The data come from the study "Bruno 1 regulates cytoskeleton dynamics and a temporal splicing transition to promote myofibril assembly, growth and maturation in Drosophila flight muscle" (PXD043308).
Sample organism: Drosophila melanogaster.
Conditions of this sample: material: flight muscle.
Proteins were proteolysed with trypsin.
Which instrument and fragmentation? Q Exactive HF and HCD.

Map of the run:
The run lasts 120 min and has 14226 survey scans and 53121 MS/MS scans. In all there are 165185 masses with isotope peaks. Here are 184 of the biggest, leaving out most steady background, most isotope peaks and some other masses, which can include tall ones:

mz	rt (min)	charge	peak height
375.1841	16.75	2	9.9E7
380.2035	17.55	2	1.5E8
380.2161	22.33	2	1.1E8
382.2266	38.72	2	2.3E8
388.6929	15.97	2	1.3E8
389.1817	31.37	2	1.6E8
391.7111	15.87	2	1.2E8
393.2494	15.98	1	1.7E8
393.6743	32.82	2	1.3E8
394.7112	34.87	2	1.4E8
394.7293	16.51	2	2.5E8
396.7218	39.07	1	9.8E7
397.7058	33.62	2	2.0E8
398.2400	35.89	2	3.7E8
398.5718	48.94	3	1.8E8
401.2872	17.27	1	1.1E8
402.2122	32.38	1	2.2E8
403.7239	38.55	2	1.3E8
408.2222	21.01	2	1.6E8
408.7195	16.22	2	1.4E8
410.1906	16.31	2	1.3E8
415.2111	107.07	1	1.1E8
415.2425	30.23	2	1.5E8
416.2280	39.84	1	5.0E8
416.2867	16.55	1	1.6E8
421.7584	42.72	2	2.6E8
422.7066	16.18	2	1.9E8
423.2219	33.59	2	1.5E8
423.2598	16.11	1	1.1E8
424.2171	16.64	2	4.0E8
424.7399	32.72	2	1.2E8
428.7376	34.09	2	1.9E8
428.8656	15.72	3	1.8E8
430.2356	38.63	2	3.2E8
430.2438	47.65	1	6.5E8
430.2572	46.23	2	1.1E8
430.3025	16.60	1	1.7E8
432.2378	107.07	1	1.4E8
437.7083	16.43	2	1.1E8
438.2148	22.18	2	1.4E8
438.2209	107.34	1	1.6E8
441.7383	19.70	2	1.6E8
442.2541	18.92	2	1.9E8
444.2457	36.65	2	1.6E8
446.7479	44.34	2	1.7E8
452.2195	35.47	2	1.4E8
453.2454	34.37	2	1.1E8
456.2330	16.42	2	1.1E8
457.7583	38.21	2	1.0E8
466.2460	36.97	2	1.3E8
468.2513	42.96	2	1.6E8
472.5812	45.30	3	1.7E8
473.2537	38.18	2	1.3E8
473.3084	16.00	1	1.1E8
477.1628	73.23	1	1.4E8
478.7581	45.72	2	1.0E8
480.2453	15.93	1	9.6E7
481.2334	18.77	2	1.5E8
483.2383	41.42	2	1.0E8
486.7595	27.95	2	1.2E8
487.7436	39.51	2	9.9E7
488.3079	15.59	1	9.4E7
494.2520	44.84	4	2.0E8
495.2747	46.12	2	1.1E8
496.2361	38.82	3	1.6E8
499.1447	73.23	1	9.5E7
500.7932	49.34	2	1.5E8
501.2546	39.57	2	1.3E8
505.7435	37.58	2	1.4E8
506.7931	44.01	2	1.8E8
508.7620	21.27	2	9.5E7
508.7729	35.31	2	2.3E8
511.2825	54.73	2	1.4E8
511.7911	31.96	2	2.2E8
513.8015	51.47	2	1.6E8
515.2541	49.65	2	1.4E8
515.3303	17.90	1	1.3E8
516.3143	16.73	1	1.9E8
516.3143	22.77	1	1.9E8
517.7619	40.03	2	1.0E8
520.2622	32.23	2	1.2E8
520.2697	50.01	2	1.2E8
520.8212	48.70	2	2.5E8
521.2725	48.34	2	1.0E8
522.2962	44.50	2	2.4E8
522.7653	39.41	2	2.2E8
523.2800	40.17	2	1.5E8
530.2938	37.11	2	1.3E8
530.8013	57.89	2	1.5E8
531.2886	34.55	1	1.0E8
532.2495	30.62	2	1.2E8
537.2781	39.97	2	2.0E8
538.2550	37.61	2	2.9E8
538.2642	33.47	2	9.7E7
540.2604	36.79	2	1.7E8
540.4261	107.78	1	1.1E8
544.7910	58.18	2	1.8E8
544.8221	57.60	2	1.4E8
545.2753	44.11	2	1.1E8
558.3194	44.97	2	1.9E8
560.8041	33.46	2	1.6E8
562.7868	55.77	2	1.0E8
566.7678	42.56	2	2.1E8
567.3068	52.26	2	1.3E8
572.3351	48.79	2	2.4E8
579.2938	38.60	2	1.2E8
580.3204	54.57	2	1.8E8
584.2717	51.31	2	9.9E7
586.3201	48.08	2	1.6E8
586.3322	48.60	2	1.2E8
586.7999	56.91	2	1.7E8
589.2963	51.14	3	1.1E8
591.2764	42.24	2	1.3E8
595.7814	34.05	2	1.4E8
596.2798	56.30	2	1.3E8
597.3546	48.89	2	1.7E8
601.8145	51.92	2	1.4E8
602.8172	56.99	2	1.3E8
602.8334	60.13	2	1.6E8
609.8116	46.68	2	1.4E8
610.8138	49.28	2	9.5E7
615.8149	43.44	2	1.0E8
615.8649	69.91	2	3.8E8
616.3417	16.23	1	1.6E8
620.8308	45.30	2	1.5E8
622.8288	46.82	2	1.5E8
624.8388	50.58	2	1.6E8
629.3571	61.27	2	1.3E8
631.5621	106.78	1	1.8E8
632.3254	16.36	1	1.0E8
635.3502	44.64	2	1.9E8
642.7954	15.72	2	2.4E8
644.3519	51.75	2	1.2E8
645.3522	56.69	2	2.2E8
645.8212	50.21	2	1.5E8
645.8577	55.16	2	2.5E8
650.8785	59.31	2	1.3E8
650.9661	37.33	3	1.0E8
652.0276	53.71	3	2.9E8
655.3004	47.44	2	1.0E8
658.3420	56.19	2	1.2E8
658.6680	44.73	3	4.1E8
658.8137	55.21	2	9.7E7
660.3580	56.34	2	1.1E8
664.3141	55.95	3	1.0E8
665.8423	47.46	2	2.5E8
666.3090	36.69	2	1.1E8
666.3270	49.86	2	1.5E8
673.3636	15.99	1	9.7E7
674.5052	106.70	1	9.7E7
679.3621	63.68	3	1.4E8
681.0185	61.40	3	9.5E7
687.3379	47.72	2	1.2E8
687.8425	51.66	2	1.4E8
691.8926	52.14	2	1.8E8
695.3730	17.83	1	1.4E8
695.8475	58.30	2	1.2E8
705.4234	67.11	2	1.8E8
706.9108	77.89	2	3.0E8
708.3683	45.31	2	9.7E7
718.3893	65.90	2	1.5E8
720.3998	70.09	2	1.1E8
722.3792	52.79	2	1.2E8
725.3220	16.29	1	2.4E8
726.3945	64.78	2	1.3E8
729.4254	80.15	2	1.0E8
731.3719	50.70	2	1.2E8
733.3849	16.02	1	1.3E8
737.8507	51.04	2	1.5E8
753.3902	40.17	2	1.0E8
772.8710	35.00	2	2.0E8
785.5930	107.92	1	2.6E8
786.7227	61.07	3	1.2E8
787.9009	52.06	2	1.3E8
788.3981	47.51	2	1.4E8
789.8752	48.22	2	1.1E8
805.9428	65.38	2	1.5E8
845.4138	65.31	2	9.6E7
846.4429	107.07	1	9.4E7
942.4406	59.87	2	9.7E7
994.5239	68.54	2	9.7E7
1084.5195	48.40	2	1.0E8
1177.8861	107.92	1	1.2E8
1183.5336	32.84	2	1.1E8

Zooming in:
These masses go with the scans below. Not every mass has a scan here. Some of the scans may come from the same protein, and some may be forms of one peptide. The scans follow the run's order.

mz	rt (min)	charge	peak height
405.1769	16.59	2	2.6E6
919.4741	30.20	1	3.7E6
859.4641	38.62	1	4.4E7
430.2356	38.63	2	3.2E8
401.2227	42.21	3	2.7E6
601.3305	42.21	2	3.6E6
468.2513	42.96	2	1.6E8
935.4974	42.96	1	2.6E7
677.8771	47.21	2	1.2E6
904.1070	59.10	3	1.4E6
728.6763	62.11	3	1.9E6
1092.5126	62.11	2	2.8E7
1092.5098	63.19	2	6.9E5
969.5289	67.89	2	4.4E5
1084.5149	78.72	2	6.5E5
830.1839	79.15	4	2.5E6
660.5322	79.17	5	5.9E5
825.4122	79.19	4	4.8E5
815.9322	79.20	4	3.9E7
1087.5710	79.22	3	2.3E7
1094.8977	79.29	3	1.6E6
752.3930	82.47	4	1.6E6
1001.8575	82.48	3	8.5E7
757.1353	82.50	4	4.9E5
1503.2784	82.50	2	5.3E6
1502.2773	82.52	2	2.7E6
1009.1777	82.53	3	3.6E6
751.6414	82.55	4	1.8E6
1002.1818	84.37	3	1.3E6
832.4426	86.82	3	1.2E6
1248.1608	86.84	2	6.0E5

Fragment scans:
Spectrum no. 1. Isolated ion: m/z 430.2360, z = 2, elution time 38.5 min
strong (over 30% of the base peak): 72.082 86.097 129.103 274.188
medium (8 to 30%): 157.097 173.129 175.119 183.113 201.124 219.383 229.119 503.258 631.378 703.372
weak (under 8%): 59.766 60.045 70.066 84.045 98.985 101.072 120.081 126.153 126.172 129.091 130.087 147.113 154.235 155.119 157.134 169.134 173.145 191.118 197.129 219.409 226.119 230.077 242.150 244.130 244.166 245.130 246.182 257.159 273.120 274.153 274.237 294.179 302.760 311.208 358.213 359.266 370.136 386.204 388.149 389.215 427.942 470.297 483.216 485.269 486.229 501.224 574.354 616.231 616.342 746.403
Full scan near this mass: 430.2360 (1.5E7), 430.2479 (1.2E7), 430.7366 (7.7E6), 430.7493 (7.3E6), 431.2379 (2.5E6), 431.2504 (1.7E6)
Fragment ions:
  60.045 S immonium
  72.082 V immonium
  86.097 L/I immonium
  129.103 a_2
  157.097 b_2
  173.129 int. SI-CO
  175.119 y_1
  183.113 int. SI-H2O
  201.124 int. SI
  226.119 b_3-H2O
  230.077 int. ND
  244.130 b_3
  257.159 y_2-NH3
  274.188 y_2
  389.215 y_3
  486.229 y_4-NH3
  503.258 y_4
  616.342 y_5
  703.372 y_6
Top candidate: GVSINDVR
Posterior probability: 99%
Source protein: Fat-body protein 1 (Fbp1, Q04691)
Probable second peptide in the scan: LDGSQLVK, 2+, precursor 430.25. Ions: y_1 147.113, b_2 229.119, y_2 246.182, y_3 359.266, y_5 574.354, y_6 631.378, y_7 746.403

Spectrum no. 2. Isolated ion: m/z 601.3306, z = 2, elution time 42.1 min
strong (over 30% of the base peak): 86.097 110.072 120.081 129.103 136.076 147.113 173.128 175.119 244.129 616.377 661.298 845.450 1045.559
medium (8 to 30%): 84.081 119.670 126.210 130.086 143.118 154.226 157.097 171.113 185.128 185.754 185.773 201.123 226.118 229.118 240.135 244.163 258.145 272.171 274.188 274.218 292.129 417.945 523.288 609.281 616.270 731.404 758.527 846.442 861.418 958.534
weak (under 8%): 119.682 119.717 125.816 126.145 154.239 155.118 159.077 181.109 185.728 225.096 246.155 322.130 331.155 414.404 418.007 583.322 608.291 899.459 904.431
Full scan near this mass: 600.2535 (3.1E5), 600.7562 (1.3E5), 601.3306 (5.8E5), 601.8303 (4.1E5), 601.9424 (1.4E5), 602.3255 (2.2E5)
Against scan 1, this peptide measures about 342.19 Da heavier. The peaks in common include scan 1's b_2 and b_3. Moved by the same mass: scan 1's y_2 to 616.377 (y_5 here), y_3 to 731.404 (y_6 here), y_4 to 845.450 (y_7 here), y_5 to 958.534 (y_8 here), y_6 to 1045.559 (y_9 here).
Fragment ions:
  84.081 K-NH3 immonium
  86.097 L/I immonium
  129.103 a_2
  130.086 y_1-NH3
  147.113 y_1
  157.097 b_2
  226.118 b_3-H2O
  244.129 b_3
  523.288 y_9^2
  616.377 y_5
  731.404 y_6
  845.450 y_7
  958.534 y_8
  1045.559 y_9
Top candidate: GVSINDVRVDK
Posterior probability: 99%
Source protein: Fat-body protein 1 (Fbp1, Q04691)

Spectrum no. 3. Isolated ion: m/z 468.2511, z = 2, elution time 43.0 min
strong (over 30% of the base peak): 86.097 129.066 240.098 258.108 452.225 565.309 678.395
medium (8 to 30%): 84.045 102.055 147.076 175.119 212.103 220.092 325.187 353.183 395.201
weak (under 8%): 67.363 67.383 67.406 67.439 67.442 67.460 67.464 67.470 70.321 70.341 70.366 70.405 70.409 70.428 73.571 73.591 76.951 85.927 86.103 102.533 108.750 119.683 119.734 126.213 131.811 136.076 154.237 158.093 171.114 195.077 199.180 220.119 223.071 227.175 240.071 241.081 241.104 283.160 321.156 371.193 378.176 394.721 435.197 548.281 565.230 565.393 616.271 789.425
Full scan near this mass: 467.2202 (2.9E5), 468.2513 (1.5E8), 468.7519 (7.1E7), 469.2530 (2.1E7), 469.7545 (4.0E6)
Fragment ions:
  84.045 E-H2O immonium
  86.097 L/I immonium
  102.055 a_1
  136.076 Y immonium
  158.093 y_1-NH3
  171.114 int. LG
  175.119 y_1
  199.180 int. IL-CO
  227.175 int. IL
  240.098 b_2-H2O
  241.081 b_2-NH3
  258.108 b_2
  283.160 y_5^2
  321.156 y_2-NH3
  353.183 b_3-H2O
  371.193 b_3
  378.176 y_3-NH3
  395.201 y_3
  435.197 y_4-NH3
  452.225 y_4
  548.281 y_5-NH3
  565.309 y_5
  678.395 y_6
  789.425 y_7-NH3
Top candidate: EQILGGYR
Posterior probability: 99%
Source protein: Fat-body protein 1 (Fbp1, Q04691)

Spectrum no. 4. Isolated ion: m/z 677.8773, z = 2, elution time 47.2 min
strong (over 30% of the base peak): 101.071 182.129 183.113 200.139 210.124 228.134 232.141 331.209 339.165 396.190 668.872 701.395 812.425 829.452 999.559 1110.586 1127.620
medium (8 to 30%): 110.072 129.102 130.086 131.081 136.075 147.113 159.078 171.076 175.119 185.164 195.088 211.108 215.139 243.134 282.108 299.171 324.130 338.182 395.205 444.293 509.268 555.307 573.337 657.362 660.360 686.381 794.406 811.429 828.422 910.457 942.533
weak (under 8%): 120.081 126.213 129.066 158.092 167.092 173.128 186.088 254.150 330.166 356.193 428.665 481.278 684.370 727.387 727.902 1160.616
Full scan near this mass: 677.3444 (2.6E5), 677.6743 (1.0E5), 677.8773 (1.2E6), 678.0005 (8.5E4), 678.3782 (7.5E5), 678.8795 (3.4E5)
Fragment ions:
  101.071 a_1
  158.092 y_1-NH3
  175.119 y_1
  186.088 int. QG
  200.139 a_2
  210.124 b_2-H2O
  211.108 b_2-NH3
  215.139 int. EI-CO
  228.134 b_2
  232.141 y_2
  243.134 int. EI
  299.171 int. QGI
  331.209 y_3
  338.182 b_3-H2O
  339.165 b_3-NH3
  356.193 b_3
  395.205 b_4-H2O
  396.190 b_4-NH3
  444.293 y_4
  509.268 b_5-NH3
  555.307 y_10-H2O^2
  573.337 y_5
  668.872 precursor-H2O^2
  684.370 y_6-NH3
  701.395 y_6
  812.425 y_7-NH3
  829.452 y_7
  942.533 y_8
  999.559 y_9
  1110.586 y_10-NH3
  1127.620 y_10
Top candidate: QVQGIQQEIVGR
Posterior probability: 99%
Source protein: Fat-body protein 1 (Fbp1, Q04691)

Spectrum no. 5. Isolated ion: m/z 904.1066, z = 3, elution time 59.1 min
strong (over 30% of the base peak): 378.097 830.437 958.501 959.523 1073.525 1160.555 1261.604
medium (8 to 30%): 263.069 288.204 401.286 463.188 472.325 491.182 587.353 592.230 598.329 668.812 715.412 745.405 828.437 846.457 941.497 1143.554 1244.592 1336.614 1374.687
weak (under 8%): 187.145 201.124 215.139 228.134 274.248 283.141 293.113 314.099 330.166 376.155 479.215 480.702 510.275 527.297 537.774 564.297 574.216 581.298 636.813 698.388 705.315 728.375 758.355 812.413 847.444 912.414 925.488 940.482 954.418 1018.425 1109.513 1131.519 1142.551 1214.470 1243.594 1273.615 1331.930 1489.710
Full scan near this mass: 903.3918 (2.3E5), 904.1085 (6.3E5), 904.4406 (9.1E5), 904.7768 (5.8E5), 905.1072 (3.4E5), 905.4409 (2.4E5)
Fragment ions:
  187.145 int. TI-CO
  215.139 int. TI
  228.134 b_2
  263.069 int. DM(ox)
  288.204 y_2
  330.166 int. TID
  376.155 int. IDM(ox)
  378.097 int. DM(ox)D
  401.286 y_3
  472.325 y_4
  491.182 int. IDM(ox)D
  510.275 b_4-NH3
  527.297 b_4
  537.774 b_9^2
  581.298 b_5-NH3
  587.353 y_5
  598.329 b_5
  668.812 b_11^2
  698.388 y_6-NH3
  715.412 y_6
  728.375 b_6-NH3
  745.405 b_6
  812.413 y_7-H2O
  828.437 b_7-H2O
  830.437 y_7
  846.457 b_7
  940.482 y_8-H2O
  958.501 y_8
  959.523 b_8
  1073.525 y_9
  1142.551 y_10-H2O
  1160.555 y_10
  1243.594 y_11-H2O
  1244.592 y_11-NH3
  1261.604 y_11
  1336.614 b_11
  1374.687 y_12
  1489.710 y_13
Top candidate: LNNK(cam)AFTIDM(ox)DITSDQDQDAIIR
Posterior probability: 65%
Alternative assignments: (cam)-LNNKAFTIDM(ox)DITSDQDQDAIIR, probability 5%
Source protein: Fat-body protein 1 (Fbp1, Q04691), if the peptide is right

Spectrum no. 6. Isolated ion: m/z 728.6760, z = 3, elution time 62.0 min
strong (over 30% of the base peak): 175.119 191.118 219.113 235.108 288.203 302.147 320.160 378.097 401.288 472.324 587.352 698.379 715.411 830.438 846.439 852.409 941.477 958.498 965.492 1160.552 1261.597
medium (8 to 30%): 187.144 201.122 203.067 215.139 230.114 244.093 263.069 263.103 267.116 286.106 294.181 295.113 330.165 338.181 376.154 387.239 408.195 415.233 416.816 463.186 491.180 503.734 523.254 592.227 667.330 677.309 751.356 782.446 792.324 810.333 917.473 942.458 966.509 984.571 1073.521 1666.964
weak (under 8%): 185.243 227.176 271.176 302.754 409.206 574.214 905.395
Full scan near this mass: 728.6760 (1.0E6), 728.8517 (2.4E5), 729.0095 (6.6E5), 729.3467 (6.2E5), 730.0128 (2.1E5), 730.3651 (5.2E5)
Fragment ions:
  175.119 y_1
  187.144 int. TI-CO
  191.118 a_2
  203.067 int. SD
  215.139 int. TI
  219.113 b_2
  227.176 int. II
  244.093 int. DQ
  263.069 int. DM(ox)
  271.176 y_2-NH3
  288.203 y_2
  294.181 y_5^2
  302.147 b_3-H2O
  320.160 b_3
  330.165 int. TID
  376.154 int. IDM(ox)
  378.097 int. DM(ox)D
  401.288 y_3
  415.233 b_4-H2O
  472.324 y_4
  491.180 int. IDM(ox)D
  587.352 y_5
  698.379 y_6-NH3
  715.411 y_6
  792.324 b_7-H2O
  810.333 b_7
  830.438 y_7
  941.477 y_8-NH3
  958.498 y_8
  1073.521 y_9
  1160.552 y_10
  1261.597 y_11
Top candidate: AFTIDM(ox)DITSDQDQDAIIR
Posterior probability: 99%
Source protein: Fat-body protein 1 (Fbp1, Q04691)

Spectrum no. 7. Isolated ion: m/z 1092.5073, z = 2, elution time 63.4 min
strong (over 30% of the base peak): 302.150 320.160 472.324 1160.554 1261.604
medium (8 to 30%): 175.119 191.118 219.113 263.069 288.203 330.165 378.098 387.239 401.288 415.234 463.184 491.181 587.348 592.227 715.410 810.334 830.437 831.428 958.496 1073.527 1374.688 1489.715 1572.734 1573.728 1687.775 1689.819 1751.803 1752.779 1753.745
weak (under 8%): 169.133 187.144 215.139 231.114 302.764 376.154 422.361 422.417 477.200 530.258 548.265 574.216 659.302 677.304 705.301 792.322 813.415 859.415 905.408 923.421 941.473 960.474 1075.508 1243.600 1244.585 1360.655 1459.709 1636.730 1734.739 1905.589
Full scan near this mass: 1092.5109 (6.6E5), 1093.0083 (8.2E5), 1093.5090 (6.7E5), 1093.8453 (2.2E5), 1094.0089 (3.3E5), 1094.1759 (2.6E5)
The same neutral mass as scan 6, in a different charge state. Shared peaks include that scan's y_4, y_5, y_6, y_7, y_8, y_9, y_10 and y_11.
Fragment ions:
  175.119 y_1
  187.144 int. TI-CO
  191.118 a_2
  215.139 int. TI
  219.113 b_2
  263.069 int. DM(ox)
  288.203 y_2
  302.150 b_3-H2O
  320.160 b_3
  330.165 int. TID
  376.154 int. IDM(ox)
  378.098 int. DM(ox)D
  401.288 y_3
  415.234 b_4-H2O
  472.324 y_4
  477.200 int. TIDM(ox)
  491.181 int. IDM(ox)D
  530.258 b_5-H2O
  587.348 y_5
  715.410 y_6
  792.322 b_7-H2O
  810.334 b_7
  813.415 y_7-NH3
  830.437 y_7
  859.415 b_8-CH4SO
  905.408 b_8-H2O
  923.421 b_8
  941.473 y_8-NH3
  958.496 y_8
  960.474 b_9-CH4SO
  1073.527 y_9
  1160.554 y_10
  1243.600 y_11-H2O
  1244.585 y_11-NH3
  1261.604 y_11
  1374.688 y_12
  1489.715 y_13
  1687.775 y_15-CH4SO
  1734.739 y_15-NH3
Top candidate: AFTIDM(ox)DITSDQDQDAIIR
Posterior probability: 99%
Source protein: Fat-body protein 1 (Fbp1, Q04691)

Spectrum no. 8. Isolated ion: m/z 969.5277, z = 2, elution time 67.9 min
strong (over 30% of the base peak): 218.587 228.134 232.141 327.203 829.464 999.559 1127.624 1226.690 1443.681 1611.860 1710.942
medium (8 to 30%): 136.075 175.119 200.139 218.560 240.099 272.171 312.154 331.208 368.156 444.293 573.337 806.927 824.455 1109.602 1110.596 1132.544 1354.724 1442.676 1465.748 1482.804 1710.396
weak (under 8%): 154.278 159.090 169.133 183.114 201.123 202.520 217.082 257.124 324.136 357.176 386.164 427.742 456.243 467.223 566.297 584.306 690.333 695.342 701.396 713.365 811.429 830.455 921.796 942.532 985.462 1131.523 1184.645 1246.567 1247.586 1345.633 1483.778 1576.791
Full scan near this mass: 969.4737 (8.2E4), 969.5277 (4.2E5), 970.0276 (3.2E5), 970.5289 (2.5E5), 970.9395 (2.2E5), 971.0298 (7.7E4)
Against scan 4, this peptide measures about 583.30 Da heavier. Shared peaks include scan 4's y_3, y_4, y_5, y_6, y_7, y_8, y_9 and y_10. Shifted by that mass: that scan's b_2 to 811.429 (b_7 here).
Fragment ions:
  175.119 y_1
  200.139 a_2
  228.134 b_2
  232.141 y_2
  257.124 int. QQ
  327.203 b_3
  331.208 y_3
  357.176 int. VEQ
  444.293 y_4
  456.243 b_4
  566.297 b_5-H2O
  573.337 y_5
  584.306 b_5
  695.342 b_6-NH3
  701.396 y_6
  811.429 b_7
  829.464 y_7
  942.532 y_8
  999.559 y_9
  1109.602 b_10
  1110.596 y_10-NH3
  1127.624 y_10
  1226.690 y_11
  1482.804 y_13
  1611.860 y_14
Top candidate: NLVEQQVQGIQQEIVGR
Posterior probability: 99%
Source protein: Fat-body protein 1 (Fbp1, Q04691)

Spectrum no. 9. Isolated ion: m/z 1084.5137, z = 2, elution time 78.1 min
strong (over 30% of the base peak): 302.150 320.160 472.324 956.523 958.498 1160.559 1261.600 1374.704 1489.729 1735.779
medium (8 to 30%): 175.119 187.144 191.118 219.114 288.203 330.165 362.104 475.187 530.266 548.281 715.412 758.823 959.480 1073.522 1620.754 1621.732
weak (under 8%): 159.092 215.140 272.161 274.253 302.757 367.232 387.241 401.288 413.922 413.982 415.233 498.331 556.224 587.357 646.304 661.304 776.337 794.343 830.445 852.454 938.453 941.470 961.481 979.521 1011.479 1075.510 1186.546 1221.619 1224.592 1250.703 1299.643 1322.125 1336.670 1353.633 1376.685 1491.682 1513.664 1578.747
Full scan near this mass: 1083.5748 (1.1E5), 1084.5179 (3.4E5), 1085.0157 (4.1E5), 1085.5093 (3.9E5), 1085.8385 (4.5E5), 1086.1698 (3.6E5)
Relative to scan 7, this peptide measures about 15.99 Da lighter. The peaks in common include that scan's y_6, y_7, y_8, y_9, y_10, y_11, y_12 and y_13. Moved by the same mass: scan 7's b_7 to 794.343.
Fragment ions:
  175.119 y_1
  187.144 int. TI-CO
  191.118 a_2
  215.140 int. TI
  219.114 b_2
  288.203 y_2
  302.150 b_3-H2O
  320.160 b_3
  330.165 int. TID
  362.104 int. DMD
  401.288 y_3
  415.233 b_4-H2O
  472.324 y_4
  475.187 int. IDMD
  530.266 b_5-H2O
  548.281 b_5
  587.357 y_5
  661.304 b_6-H2O
  715.412 y_6
  776.337 b_7-H2O
  794.343 b_7
  830.445 y_7
  941.470 y_8-NH3
  958.498 y_8
  1073.522 y_9
  1075.510 precursor-H2O^2
  1160.559 y_10
  1261.600 y_11
  1374.704 y_12
  1489.729 y_13
  1620.754 y_14
  1735.779 y_15
Top candidate: AFTIDMDITSDQDQDAIIR
Posterior probability: 99%
Source protein: Fat-body protein 1 (Fbp1, Q04691)

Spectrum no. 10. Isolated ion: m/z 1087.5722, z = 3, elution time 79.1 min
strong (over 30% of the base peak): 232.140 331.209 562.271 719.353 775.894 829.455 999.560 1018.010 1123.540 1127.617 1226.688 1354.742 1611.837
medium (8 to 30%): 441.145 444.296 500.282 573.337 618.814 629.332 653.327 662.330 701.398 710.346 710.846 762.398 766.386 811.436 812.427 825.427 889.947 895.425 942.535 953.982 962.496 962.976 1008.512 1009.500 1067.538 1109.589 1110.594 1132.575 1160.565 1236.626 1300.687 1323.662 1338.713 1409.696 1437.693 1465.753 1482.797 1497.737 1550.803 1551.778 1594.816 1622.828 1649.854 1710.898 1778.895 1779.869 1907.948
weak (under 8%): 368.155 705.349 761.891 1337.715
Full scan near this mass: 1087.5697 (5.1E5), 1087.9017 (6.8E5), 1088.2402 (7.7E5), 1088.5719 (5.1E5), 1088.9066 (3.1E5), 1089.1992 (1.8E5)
Compared with scan 8, this peptide measures about 1322.65 Da heavier. Recurring here: scan 8's y_6, y_7, y_8, y_9, y_10, y_11, y_13 and y_14. Shifted by that mass: that scan's b_2 to 1550.803 (b_13 here), b_3 to 1649.854 (b_14 here), b_4 to 1778.895 (b_15 here).
Fragment ions:
  232.140 y_2
  331.209 y_3
  444.296 y_4
  500.282 b_4
  562.271 b_9^2
  573.337 y_5
  618.814 b_10^2
  629.332 b_5
  653.327 b_11-H2O^2
  662.330 b_11^2
  701.398 y_6
  710.346 b_12-H2O^2
  710.846 b_12-NH3^2
  719.353 b_12^2
  766.386 b_6
  775.894 b_13^2
  811.436 y_7-H2O
  812.427 y_7-NH3
  825.427 b_14^2
  829.455 y_7
  889.947 b_15^2
  895.425 b_7
  942.535 y_8
  953.982 b_16^2
  999.560 y_9
  1008.512 b_8
  1009.500 b_17-NH3^2
  1018.010 b_17^2
  1067.538 b_18^2
  1110.594 y_10-NH3
  1123.540 b_9
  1127.617 y_10
  1226.688 y_11
  1236.626 b_10
  1323.662 b_11
  1337.715 y_12-NH3
  1338.713 y_12-NH3 iso1
  1354.742 y_12
  1409.696 a_12
  1437.693 b_12
  1465.753 b_25^2
  1482.797 y_13
  1550.803 b_13
  1594.816 y_14-NH3
  1611.837 y_14
  1649.854 b_14
  1710.898 y_15
  1778.895 b_15
Top candidate: TRIEEHELDLSNLVEQQVQGIQQEIVGR
Posterior probability: 99%
Source protein: Fat-body protein 1 (Fbp1, Q04691)

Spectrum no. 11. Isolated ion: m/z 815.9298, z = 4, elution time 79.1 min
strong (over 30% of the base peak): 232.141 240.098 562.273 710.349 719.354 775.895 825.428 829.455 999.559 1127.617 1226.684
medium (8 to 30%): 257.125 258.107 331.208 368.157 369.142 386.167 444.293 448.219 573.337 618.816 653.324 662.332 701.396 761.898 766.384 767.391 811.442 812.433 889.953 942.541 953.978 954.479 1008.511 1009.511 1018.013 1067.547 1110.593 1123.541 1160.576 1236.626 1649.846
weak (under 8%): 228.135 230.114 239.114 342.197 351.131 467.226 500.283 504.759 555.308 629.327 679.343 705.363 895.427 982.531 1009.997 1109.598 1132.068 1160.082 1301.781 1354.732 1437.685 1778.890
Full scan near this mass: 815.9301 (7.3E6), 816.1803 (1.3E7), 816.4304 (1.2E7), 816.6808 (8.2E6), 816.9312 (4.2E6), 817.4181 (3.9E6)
Same neutral mass as scan 10, in a different charge state and at about the same time. Shared peaks include scan 10's y_5, y_6, y_7, y_8, y_9, y_10, y_11 and y_12.
Fragment ions:
  228.135 int. NL
  230.114 int. EQ-CO
  232.141 y_2
  240.098 int. EQ-H2O
  257.125 int. QQ
  258.107 int. EQ
  331.208 y_3
  342.197 y_6-H2O^2
  368.157 int. EQQ-H2O
  386.167 int. EQQ
  444.293 y_4
  448.219 b_7^2
  500.283 b_4
  504.759 b_8^2
  555.308 y_10-H2O^2
  562.273 b_9^2
  573.337 y_5
  618.816 b_10^2
  629.327 b_5
  653.324 b_11-H2O^2
  662.332 b_11^2
  701.396 y_6
  710.349 b_12-H2O^2
  719.354 b_12^2
  766.384 b_6
  775.895 b_13^2
  811.442 y_7-H2O
  812.433 y_7-NH3
  825.428 b_14^2
  829.455 y_7
  889.953 b_15^2
  895.427 b_7
  942.541 y_8
  953.978 b_16^2
  954.479 b_16^2 iso1
  982.531 y_9-NH3
  999.559 y_9
  1008.511 b_8
  1009.511 b_8 iso1
  1018.013 b_17^2
  1067.547 b_18^2
  1109.598 y_10-H2O
  1110.593 y_10-NH3
  1123.541 b_9
  1127.617 y_10
  1160.082 b_20^2
  1160.576 b_20^2 iso1
  1226.684 y_11
  1236.626 b_10
  1354.732 y_12
  1437.685 b_12
  1649.846 b_14
  1778.890 b_15
Top candidate: TRIEEHELDLSNLVEQQVQGIQQEIVGR
Posterior probability: 99%
Source protein: Fat-body protein 1 (Fbp1, Q04691)

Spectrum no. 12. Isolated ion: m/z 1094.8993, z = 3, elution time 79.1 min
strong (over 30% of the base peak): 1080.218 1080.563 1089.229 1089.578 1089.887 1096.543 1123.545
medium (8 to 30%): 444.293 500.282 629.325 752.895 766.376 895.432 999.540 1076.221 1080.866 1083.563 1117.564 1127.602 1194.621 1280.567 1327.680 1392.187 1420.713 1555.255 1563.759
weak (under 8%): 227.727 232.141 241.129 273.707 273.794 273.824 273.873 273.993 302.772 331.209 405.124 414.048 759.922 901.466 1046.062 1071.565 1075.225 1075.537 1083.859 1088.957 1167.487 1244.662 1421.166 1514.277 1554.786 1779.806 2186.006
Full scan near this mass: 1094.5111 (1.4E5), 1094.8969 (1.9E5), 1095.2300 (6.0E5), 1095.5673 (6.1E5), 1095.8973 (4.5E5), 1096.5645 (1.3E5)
Fragment ions:
  232.141 y_2
  241.129 b_2-NH3
  331.209 y_3
  444.293 y_4
  500.282 b_4
  629.325 b_5
  766.376 b_6
  895.432 b_7
  999.540 y_9
  1071.565 y_19-H2O^2
  1080.563 y_19^2
  1089.229 precursor-NH3^3
  1123.545 b_9
  1127.602 y_10
  1194.621 y_21^2
  1327.680 y_23^2
  1392.187 y_24^2
  1554.786 b_27^2
Top candidate: TRIEEHELDLSNLVEQQVQGIQQEIVGR with a sodium ion in place of a proton (+21.982 Da); the site is not settled
Posterior probability: 40%
Source protein: Fat-body protein 1 (Fbp1, Q04691), if the peptide is right

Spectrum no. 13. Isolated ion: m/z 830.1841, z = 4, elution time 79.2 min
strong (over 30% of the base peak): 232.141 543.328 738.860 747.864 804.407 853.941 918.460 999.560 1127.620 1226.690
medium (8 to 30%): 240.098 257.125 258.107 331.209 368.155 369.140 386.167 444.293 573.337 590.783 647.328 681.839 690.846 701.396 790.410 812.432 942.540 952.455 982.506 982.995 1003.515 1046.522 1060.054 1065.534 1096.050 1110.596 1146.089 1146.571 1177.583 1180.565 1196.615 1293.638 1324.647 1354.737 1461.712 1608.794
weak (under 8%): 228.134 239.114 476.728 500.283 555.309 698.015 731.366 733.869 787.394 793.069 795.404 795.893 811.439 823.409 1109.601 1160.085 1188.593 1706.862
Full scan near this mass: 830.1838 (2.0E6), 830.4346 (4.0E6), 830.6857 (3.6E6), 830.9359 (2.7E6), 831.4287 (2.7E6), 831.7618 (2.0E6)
Against scan 10, the neutral mass is about 57.01 Da heavier. Shared peaks include scan 10's y_4, y_5, y_6, y_8, y_9, y_10, y_11 and y_12. Moved by the same mass, divided by the ion's charge: that scan's b_6 to 823.409, b_7 to 952.455, b_8 to 1065.534, b_9 to 1180.565, b_9^2 to 590.783.
Fragment ions:
  228.134 int. NL
  232.141 y_2
  240.098 int. EQ-H2O
  257.125 int. QQ
  258.107 int. EQ
  331.209 y_3
  368.155 int. EQQ-H2O
  386.167 int. EQQ
  444.293 y_4
  476.728 b_7^2
  500.283 b_4
  555.309 y_10-H2O^2
  573.337 y_5
  590.783 b_9^2
  647.328 b_10^2
  681.839 b_11-H2O^2
  690.846 b_11^2
  698.015 b_17^3
  701.396 y_6
  738.860 b_12-H2O^2
  747.864 b_12^2
  795.404 b_13-H2O^2
  795.893 b_13-NH3^2
  804.407 b_13^2
  811.439 y_7-H2O
  812.432 y_7-NH3
  823.409 b_6
  853.941 b_14^2
  918.460 b_15^2
  942.540 y_8
  952.455 b_7
  999.560 y_9
  1046.522 b_17^2
  1065.534 b_8
  1096.050 b_18^2
  1109.601 y_10-H2O
  1110.596 y_10-NH3
  1127.620 y_10
  1160.085 b_19^2
  1180.565 b_9
  1188.593 b_20^2
  1226.690 y_11
  1293.638 b_10
  1354.737 y_12
  1706.862 b_14
Top candidate: TRIEEH(cam)ELDLSNLVEQQVQGIQQEIVGR
Posterior probability: 50%
Alternative assignments: TRIEE(cam)HELDLSNLVEQQVQGIQQEIVGR, probability 15%
Source protein: Fat-body protein 1 (Fbp1, Q04691), if the peptide is right

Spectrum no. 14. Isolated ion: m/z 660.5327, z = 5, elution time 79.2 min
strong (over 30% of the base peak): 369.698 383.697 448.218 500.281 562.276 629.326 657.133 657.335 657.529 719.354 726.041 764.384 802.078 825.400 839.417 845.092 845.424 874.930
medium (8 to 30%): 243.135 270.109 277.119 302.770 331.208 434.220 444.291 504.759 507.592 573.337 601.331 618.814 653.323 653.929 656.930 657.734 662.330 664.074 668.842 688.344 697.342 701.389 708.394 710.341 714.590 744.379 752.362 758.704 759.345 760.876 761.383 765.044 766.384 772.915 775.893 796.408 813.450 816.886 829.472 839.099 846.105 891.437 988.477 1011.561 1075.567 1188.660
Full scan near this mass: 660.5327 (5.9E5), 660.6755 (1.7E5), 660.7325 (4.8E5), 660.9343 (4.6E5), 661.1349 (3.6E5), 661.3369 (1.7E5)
Compared with scan 10, this peptide measures about 37.93 Da heavier. Shared peaks include scan 10's b_10^2, b_11^2, b_12^2, b_13^2, y_3, y_4, y_5 and y_6.
Fragment ions:
  243.135 int. IE
  331.208 y_3
  383.697 b_6^2
  444.291 y_4
  448.218 b_7^2
  500.281 b_4
  504.759 b_8^2
  562.276 b_9^2
  573.337 y_5
  601.331 a_5
  618.814 b_10^2
  629.326 b_5
  653.323 b_11-H2O^2
  656.930 precursor-H2O^5
  657.133 precursor-NH3^5
  657.335 precursor-NH3^5 iso1
  662.330 b_11^2
  701.389 y_6
  710.341 b_12-H2O^2
  719.354 b_12^2
  766.384 b_6
  775.893 b_13^2
  816.886 y_14-NH3^2
  825.400 y_14^2
  874.930 y_15^2
Top candidate: TRIEEHELDLSNLVEQQVQGIQQEIVGR and a calcium ion in place of two protons (+37.947 Da), position not fixed by the fragments
Posterior probability: 90%
Source protein: Fat-body protein 1 (Fbp1, Q04691)

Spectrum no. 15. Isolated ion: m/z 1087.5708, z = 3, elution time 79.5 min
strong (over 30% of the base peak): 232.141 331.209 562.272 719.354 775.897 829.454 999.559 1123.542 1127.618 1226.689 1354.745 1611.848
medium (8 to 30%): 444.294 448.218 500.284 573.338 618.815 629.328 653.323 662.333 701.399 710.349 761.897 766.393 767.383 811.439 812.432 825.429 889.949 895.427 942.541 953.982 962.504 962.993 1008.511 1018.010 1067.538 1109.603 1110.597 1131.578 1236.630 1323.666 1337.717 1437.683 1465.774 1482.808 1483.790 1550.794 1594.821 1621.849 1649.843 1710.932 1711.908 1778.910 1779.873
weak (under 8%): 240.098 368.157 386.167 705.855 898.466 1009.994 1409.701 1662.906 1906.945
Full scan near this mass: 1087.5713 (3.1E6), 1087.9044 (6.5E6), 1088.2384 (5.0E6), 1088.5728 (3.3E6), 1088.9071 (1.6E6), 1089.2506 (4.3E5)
The same neutral mass as scan 11, at another charge and at about the same time. Shared peaks include scan 11's y_5, y_6, y_7, y_8, y_9, y_10, y_11 and y_12.
Fragment ions:
  232.141 y_2
  331.209 y_3
  368.157 int. EQQ-H2O
  386.167 int. EQQ
  444.294 y_4
  448.218 b_7^2
  500.284 b_4
  562.272 b_9^2
  573.338 y_5
  618.815 b_10^2
  629.328 b_5
  653.323 b_11-H2O^2
  662.333 b_11^2
  701.399 y_6
  710.349 b_12-H2O^2
  719.354 b_12^2
  766.393 b_6
  767.383 b_13-NH3^2
  775.897 b_13^2
  811.439 y_7-H2O
  812.432 y_7-NH3
  825.429 b_14^2
  829.454 y_7
  889.949 b_15^2
  895.427 b_7
  942.541 y_8
  953.982 b_16^2
  999.559 y_9
  1008.511 b_8
  1018.010 b_17^2
  1067.538 b_18^2
  1109.603 y_10-H2O
  1110.597 y_10-NH3
  1123.542 b_9
  1127.618 y_10
  1131.578 b_19^2
  1226.689 y_11
  1236.630 b_10
  1323.666 b_11
  1337.717 y_12-NH3
  1354.745 y_12
  1482.808 y_13
  1550.794 b_13
  1594.821 y_14-NH3
  1611.848 y_14
  1621.849 a_14
  1649.843 b_14
  1710.932 y_15
  1778.910 b_15
  1906.945 b_16
Top candidate: TRIEEHELDLSNLVEQQVQGIQQEIVGR
Posterior probability: 99%
Source protein: Fat-body protein 1 (Fbp1, Q04691)

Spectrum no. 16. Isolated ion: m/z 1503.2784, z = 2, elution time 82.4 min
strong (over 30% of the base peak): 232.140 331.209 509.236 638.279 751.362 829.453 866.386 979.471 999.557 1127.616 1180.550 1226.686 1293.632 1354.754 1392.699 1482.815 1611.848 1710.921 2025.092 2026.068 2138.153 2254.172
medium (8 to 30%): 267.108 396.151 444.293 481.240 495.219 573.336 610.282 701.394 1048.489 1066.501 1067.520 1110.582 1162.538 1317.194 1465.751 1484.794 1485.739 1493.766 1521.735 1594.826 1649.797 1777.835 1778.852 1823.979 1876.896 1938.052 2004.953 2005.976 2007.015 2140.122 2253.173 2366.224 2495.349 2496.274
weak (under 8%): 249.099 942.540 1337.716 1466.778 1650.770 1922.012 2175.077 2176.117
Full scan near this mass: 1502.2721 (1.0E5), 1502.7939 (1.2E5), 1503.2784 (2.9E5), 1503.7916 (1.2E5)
Fragment ions:
  232.140 y_2
  249.099 int. EH-H2O
  267.108 int. EH
  331.209 y_3
  396.151 int. EEH
  444.293 y_4
  481.240 a_4
  495.219 int. HELD
  509.236 b_4
  573.336 y_5
  610.282 a_5
  638.279 b_5
  701.394 y_6
  751.362 b_6
  829.453 y_7
  866.386 b_7
  942.540 y_8
  979.471 b_8
  999.557 y_9
  1048.489 b_9-H2O
  1066.501 b_9
  1110.582 y_10-NH3
  1127.616 y_10
  1162.538 b_10-H2O
  1180.550 b_10
  1226.686 y_11
  1293.632 b_11
  1337.716 y_12-NH3
  1354.754 y_12
  1392.699 b_12
  1482.815 y_13
  1493.766 precursor-NH3^2
  1521.735 b_13
  1594.826 y_14-NH3
  1611.848 y_14
  1649.797 b_14
  1710.921 y_15
  1777.835 b_15
  1778.852 b_15 iso1
  1823.979 y_16
  1938.052 y_17
  2025.092 y_18
  2138.153 y_19
  2175.077 b_19
  2253.173 y_20
  2254.172 y_20 iso1
Top candidate: IEEHELDLSNLVEQQVQGIQQEIVGR selected as M+2
Posterior probability: 99%
Source protein: Fat-body protein 1 (Fbp1, Q04691)

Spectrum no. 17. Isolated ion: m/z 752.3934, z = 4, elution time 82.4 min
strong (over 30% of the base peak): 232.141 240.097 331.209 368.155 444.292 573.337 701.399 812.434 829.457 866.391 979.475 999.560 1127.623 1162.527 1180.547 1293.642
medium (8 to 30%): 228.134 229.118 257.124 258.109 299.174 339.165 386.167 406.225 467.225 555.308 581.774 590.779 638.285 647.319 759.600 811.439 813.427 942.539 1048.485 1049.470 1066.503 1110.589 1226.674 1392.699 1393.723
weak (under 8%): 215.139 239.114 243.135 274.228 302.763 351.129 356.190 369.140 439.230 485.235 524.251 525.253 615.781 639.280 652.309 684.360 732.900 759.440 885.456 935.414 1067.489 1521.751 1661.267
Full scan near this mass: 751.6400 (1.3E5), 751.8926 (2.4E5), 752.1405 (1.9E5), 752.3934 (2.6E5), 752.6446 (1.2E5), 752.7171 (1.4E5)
Fragment ions:
  215.139 a_2
  228.134 int. NL
  229.118 int. LD
  232.141 y_2
  240.097 int. EQ-H2O
  243.135 b_2
  257.124 int. QQ
  258.109 int. EQ
  299.174 int. QGI
  331.209 y_3
  368.155 int. EQQ-H2O
  386.167 int. EQQ
  406.225 y_7-H2O^2
  444.292 y_4
  485.235 int. VEQQ
  555.308 y_10-H2O^2
  573.337 y_5
  581.774 b_10-H2O^2
  590.779 b_10^2
  638.285 b_5
  647.319 b_11^2
  684.360 y_6-NH3
  701.399 y_6
  732.900 y_13-H2O^2
  811.439 y_7-H2O
  812.434 y_7-NH3
  829.457 y_7
  866.391 b_7
  942.539 y_8
  979.475 b_8
  999.560 y_9
  1048.485 b_9-H2O
  1066.503 b_9
  1110.589 y_10-NH3
  1127.623 y_10
  1162.527 b_10-H2O
  1180.547 b_10
  1226.674 y_11
  1293.642 b_11
  1392.699 b_12
  1521.751 b_13
Top candidate: IEEHELDLSNLVEQQVQGIQQEIVGR selected as M+3
Posterior probability: 98%
Source protein: Fat-body protein 1 (Fbp1, Q04691)

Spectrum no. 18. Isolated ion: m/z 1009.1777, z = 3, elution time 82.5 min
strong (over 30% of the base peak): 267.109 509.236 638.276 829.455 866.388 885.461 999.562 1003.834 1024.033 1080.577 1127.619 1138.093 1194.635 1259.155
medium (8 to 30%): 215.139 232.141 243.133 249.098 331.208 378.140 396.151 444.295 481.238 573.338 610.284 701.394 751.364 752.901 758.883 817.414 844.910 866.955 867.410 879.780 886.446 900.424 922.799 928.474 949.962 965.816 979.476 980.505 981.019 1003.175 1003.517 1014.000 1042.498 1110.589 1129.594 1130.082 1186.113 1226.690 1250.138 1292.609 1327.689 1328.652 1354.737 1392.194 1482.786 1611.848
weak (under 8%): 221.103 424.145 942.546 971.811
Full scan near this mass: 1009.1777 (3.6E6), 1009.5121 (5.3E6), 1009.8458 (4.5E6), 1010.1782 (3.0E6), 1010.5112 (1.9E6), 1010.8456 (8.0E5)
Relative to scan 11, this peptide measures about 235.18 Da lighter. The peaks in common include that scan's y_5, y_6, y_7, y_8, y_9, y_10, y_11 and y_12. Moved by the same mass, divided by the ion's charge: scan 11's b_17^2 to 900.424 (b_15^2 here), b_18^2 to 949.962 (b_16^2 here), b_20^2 to 1042.498 (b_18^2 here).
Fragment ions:
  215.139 a_2
  232.141 y_2
  243.133 b_2
  249.098 int. EH-H2O
  267.109 int. EH
  331.208 y_3
  378.140 int. EEH-H2O
  396.151 int. EEH
  444.295 y_4
  481.238 b_8-H2O^2
  509.236 b_4
  573.338 y_5
  610.284 a_5
  638.276 b_5
  701.394 y_6
  751.364 b_6
  817.414 y_14^2
  829.455 y_7
  866.388 b_7
  866.955 y_15^2
  885.461 y_23^3
  900.424 b_15^2
  928.474 y_24^3
  942.546 y_8
  949.962 b_16^2
  979.476 b_8
  980.505 y_17^2
  999.562 y_9
  1003.175 precursor-H2O^3
  1003.517 precursor-NH3^3
  1014.000 b_17^2
  1024.033 y_18^2
  1042.498 b_18^2
  1080.577 y_19^2
  1110.589 y_10-NH3
  1127.619 y_10
  1129.594 y_20-NH3^2
  1138.093 y_20^2
  1186.113 y_21-NH3^2
  1194.635 y_21^2
  1226.690 y_11
  1250.138 y_22-H2O^2
  1259.155 y_22^2
  1327.689 y_23^2
  1354.737 y_12
  1392.194 y_24^2
  1482.786 y_13
Top candidate: IEEHELDLSNLVEQQVQGIQQEIVGR with a sodium ion in place of a proton (+21.982 Da) (unlocalised)
Posterior probability: 90%
Source protein: Fat-body protein 1 (Fbp1, Q04691)

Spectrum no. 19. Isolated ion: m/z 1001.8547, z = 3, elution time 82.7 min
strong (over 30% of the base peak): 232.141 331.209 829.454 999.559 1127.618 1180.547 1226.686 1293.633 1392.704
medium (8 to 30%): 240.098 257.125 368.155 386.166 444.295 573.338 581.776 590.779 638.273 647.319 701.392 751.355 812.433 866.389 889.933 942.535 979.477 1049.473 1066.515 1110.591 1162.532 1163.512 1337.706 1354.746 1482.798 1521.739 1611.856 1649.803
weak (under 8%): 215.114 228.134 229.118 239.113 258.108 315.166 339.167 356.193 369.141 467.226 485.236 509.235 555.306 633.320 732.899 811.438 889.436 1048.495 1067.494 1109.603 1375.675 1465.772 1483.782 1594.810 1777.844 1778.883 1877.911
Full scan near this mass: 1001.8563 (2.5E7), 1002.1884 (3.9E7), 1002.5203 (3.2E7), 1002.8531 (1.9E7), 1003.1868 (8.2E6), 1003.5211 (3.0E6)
Compared with scan 18, this peptide measures about 21.97 Da lighter. Recurring here: scan 18's y_6, y_7, y_8, y_9, y_10, y_11, y_12 and y_13. Moved by the same mass, divided by the ion's charge: scan 18's b_15^2 to 889.436.
Fragment ions:
  215.114 y_2-NH3
  228.134 int. NL
  229.118 int. LD
  232.141 y_2
  240.098 int. EQ-H2O
  257.125 int. QQ
  258.108 int. EQ
  315.166 int. LSN
  331.209 y_3
  356.193 int. QQV
  368.155 int. EQQ-H2O
  386.166 int. EQQ
  444.295 y_4
  485.236 int. VEQQ
  509.235 b_4
  555.306 y_10-H2O^2
  573.338 y_5
  581.776 b_10-H2O^2
  590.779 b_10^2
  638.273 b_5
  647.319 b_11^2
  701.392 y_6
  732.899 y_13-H2O^2
  751.355 b_6
  811.438 y_7-H2O
  812.433 y_7-NH3
  829.454 y_7
  866.389 b_7
  889.436 b_15^2
  889.933 b_15^2 iso1
  942.535 y_8
  979.477 b_8
  999.559 y_9
  1048.495 b_9-H2O
  1066.515 b_9
  1109.603 y_10-H2O
  1110.591 y_10-NH3
  1127.618 y_10
  1162.532 b_10-H2O
  1163.512 b_10-NH3
  1180.547 b_10
  1226.686 y_11
  1293.633 b_11
  1337.706 y_12-NH3
  1354.746 y_12
  1375.675 b_12-NH3
  1392.704 b_12
  1465.772 y_13-NH3
  1482.798 y_13
  1521.739 b_13
  1594.810 y_14-NH3
  1611.856 y_14
  1649.803 b_14
  1777.844 b_15
Top candidate: IEEHELDLSNLVEQQVQGIQQEIVGR
Posterior probability: 99%
Source protein: Fat-body protein 1 (Fbp1, Q04691)

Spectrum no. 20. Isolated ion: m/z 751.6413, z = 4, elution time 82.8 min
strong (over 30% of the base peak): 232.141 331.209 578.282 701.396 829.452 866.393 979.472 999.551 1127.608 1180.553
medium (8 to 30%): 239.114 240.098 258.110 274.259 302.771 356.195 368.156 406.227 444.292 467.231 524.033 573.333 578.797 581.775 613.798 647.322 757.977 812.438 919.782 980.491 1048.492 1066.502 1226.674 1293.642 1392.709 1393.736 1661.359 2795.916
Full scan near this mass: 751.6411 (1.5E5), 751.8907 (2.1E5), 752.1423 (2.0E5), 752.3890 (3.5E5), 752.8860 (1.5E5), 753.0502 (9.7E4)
Same neutral mass as scan 19, in a different charge state and at about the same time. Recurring here: that scan's y_3, y_4, y_5, y_6, y_7, y_9, y_10 and y_11.
Fragment ions:
  232.141 y_2
  240.098 int. EQ-H2O
  258.110 int. EQ
  331.209 y_3
  356.195 int. QQV
  406.227 y_7-H2O^2
  444.292 y_4
  573.333 y_5
  581.775 b_10-H2O^2
  647.322 b_11^2
  701.396 y_6
  812.438 y_7-NH3
  829.452 y_7
  866.393 b_7
  979.472 b_8
  999.551 y_9
  1048.492 b_9-H2O
  1066.502 b_9
  1127.608 y_10
  1180.553 b_10
  1226.674 y_11
  1293.642 b_11
  1392.709 b_12
Top candidate: IEEHELDLSNLVEQQVQGIQQEIVGR
Posterior probability: 99%
Source protein: Fat-body protein 1 (Fbp1, Q04691)

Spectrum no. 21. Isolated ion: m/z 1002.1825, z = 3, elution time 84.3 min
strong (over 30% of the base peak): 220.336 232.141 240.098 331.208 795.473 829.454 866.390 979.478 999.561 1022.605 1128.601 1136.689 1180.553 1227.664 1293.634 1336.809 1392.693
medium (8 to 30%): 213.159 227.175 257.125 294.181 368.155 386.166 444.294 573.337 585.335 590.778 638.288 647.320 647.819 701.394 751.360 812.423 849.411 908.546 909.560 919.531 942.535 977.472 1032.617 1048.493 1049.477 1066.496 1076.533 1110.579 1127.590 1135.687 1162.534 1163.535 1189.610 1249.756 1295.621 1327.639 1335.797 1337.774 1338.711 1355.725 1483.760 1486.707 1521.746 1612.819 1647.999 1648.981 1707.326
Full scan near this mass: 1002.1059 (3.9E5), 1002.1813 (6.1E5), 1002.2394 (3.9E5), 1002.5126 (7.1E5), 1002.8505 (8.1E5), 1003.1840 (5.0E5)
Relative to scan 19, the neutral mass is about 0.98 Da heavier. Shared peaks include scan 19's y_2, y_3, y_4, y_5, y_6, y_7, y_8 and y_9. Moved by the same mass: scan 19's y_10 to 1128.601, y_11 to 1227.664, y_12 to 1355.725, y_14 to 1612.819.
Fragment ions:
  213.159 int. LV
  232.141 y_2
  257.125 int. QQ
  331.208 y_3
  368.155 int. EQQ-H2O
  386.166 int. EQQ
  444.294 y_4
  573.337 y_5
  590.778 b_10^2
  647.320 b_11^2
  647.819 b_11^2 iso1
  701.394 y_6
  751.360 b_6
  812.423 y_7-NH3
  829.454 y_7
  866.390 b_7
  942.535 y_8
  979.478 b_8
  999.561 y_9
  1048.493 b_9-H2O
  1066.496 b_9
  1110.579 y_10-H2O
  1127.590 y_20^2
  1128.601 y_10
  1162.534 b_10-H2O
  1163.535 b_10-NH3
  1180.553 b_10
  1227.664 y_11
  1293.634 b_11
  1338.711 y_12-NH3
  1355.725 y_12
  1392.693 b_12
  1521.746 b_13
  1612.819 y_14
Top candidate: IEEHELDLSNLVEQQVQ(deam)GIQQEIVGR
Posterior probability: 99%
Source protein: Fat-body protein 1 (Fbp1, Q04691)

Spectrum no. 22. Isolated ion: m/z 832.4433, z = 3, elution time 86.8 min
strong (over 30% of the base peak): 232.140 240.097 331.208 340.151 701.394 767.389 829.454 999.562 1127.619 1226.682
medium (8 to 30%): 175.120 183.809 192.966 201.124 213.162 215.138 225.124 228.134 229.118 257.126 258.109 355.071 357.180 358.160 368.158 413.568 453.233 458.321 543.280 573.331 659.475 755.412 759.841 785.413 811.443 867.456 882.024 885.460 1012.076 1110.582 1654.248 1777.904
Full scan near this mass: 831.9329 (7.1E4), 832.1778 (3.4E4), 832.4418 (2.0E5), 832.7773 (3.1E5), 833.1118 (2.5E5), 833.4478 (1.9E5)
Relative to scan 20, this peptide measures about 508.23 Da lighter. Recurring here: that scan's y_2, y_3, y_5, y_6, y_7, y_9, y_10 and y_11. Shifted by that mass: scan 20's b_7 to 358.160 (b_3 here), b_11 to 785.413 (b_7 here).
Fragment ions:
  175.120 y_1
  201.124 int. LS
  213.162 int. LV
  215.138 a_2
  225.124 b_2-H2O
  228.134 int. NL
  229.118 int. LD
  232.140 y_2
  240.097 int. EQ-H2O
  257.126 int. QQ
  258.109 int. EQ
  331.208 y_3
  340.151 b_3-H2O
  357.180 int. VEQ
  358.160 b_3
  453.233 b_4-H2O
  573.331 y_5
  701.394 y_6
  767.389 b_7-H2O
  785.413 b_7
  811.443 y_7-H2O
  829.454 y_7
  867.456 b_8-NH3
  999.562 y_9
  1110.582 y_10-NH3
  1127.619 y_10
  1226.682 y_11
  1777.904 b_16-NH3
Top candidate: ELDLSNLVEQQVQGIQQEIVGR
Posterior probability: 99%
Source protein: Fat-body protein 1 (Fbp1, Q04691)

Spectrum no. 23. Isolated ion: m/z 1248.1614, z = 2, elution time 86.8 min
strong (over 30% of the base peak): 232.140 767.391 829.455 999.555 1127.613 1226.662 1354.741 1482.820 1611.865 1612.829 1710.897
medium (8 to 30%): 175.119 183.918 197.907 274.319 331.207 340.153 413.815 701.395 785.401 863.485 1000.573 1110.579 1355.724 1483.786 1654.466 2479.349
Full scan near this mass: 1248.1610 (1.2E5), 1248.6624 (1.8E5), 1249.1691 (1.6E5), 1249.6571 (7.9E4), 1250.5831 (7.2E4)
The same neutral mass as scan 22, at another charge and at about the same time. Shared peaks include that scan's y_1, y_2, y_3, y_6, y_7, y_9, y_10 and y_11.
Fragment ions:
  175.119 y_1
  232.140 y_2
  331.207 y_3
  340.153 b_3-H2O
  701.395 y_6
  767.391 b_7-H2O
  785.401 b_7
  829.455 y_7
  999.555 y_9
  1110.579 y_10-NH3
  1127.613 y_10
  1226.662 y_11
  1354.741 y_12
  1482.820 y_13
  1611.865 y_14
  1710.897 y_15
Top candidate: ELDLSNLVEQQVQGIQQEIVGR
Posterior probability: 99%
Source protein: Fat-body protein 1 (Fbp1, Q04691)

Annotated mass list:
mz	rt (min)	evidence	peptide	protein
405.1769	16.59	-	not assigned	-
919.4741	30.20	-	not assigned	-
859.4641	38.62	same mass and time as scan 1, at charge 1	GVSINDVR	Fbp1
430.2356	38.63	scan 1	GVSINDVR	Fbp1
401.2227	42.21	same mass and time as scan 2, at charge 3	GVSINDVRVDK	Fbp1
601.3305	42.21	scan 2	GVSINDVRVDK	Fbp1
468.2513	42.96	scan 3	EQILGGYR	Fbp1
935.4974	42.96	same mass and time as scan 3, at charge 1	EQILGGYR	Fbp1
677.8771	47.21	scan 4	QVQGIQQEIVGR	Fbp1
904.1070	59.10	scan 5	LNNK(cam)AFTIDM(ox)DITSDQDQDAIIR (uncertain)	Fbp1, if the peptide is right
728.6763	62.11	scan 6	AFTIDM(ox)DITSDQDQDAIIR	Fbp1
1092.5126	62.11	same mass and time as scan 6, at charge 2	AFTIDM(ox)DITSDQDQDAIIR	Fbp1
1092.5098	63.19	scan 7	AFTIDM(ox)DITSDQDQDAIIR	Fbp1
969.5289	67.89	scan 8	NLVEQQVQGIQQEIVGR	Fbp1
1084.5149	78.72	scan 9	AFTIDMDITSDQDQDAIIR	Fbp1
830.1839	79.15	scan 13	TRIEEH(cam)ELDLSNLVEQQVQGIQQEIVGR (uncertain)	Fbp1, if the peptide is right
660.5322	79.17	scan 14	TRIEEHELDLSNLVEQQVQGIQQEIVGR and a calcium ion in place of two protons (+37.947 Da), position not fixed by the fragments	Fbp1
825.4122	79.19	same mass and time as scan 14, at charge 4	TRIEEHELDLSNLVEQQVQGIQQEIVGR plus a calcium ion in place of two protons (+37.947 Da), site not determined	Fbp1
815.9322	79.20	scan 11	TRIEEHELDLSNLVEQQVQGIQQEIVGR	Fbp1
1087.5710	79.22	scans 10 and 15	TRIEEHELDLSNLVEQQVQGIQQEIVGR	Fbp1
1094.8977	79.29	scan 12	TRIEEHELDLSNLVEQQVQGIQQEIVGR with a sodium ion in place of a proton (+21.982 Da) (unlocalised) (only a guess)	Fbp1, if the peptide is right
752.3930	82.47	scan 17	IEEHELDLSNLVEQQVQGIQQEIVGR selected as M+3	Fbp1
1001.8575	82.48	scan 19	IEEHELDLSNLVEQQVQGIQQEIVGR	Fbp1
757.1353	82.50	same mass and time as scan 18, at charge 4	IEEHELDLSNLVEQQVQGIQQEIVGR, carrying a sodium ion in place of a proton (+21.982 Da) at an undetermined site	Fbp1
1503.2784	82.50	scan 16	IEEHELDLSNLVEQQVQGIQQEIVGR selected as M+2	Fbp1
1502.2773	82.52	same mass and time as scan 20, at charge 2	IEEHELDLSNLVEQQVQGIQQEIVGR	Fbp1
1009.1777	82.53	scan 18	IEEHELDLSNLVEQQVQGIQQEIVGR and a sodium ion in place of a proton (+21.982 Da), position not fixed by the fragments	Fbp1
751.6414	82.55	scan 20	IEEHELDLSNLVEQQVQGIQQEIVGR	Fbp1
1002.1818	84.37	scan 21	IEEHELDLSNLVEQQVQ(deam)GIQQEIVGR	Fbp1
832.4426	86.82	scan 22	ELDLSNLVEQQVQGIQQEIVGR	Fbp1
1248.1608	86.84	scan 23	ELDLSNLVEQQVQGIQQEIVGR	Fbp1

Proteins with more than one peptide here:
- Scans 1, 2, 3, 4, 6, 7, 8, 9, 10, 11, 14, 15, 16, 17, 18, 19, 20, 21, 22 and 23: 9 peptides of Fat-body protein 1 (Fbp1, Q04691). These scans cover residues 775-782, 790-800, 803-830 and 838-856 of its 1029 residues. Scans 5, 12 and 13 may belong here too.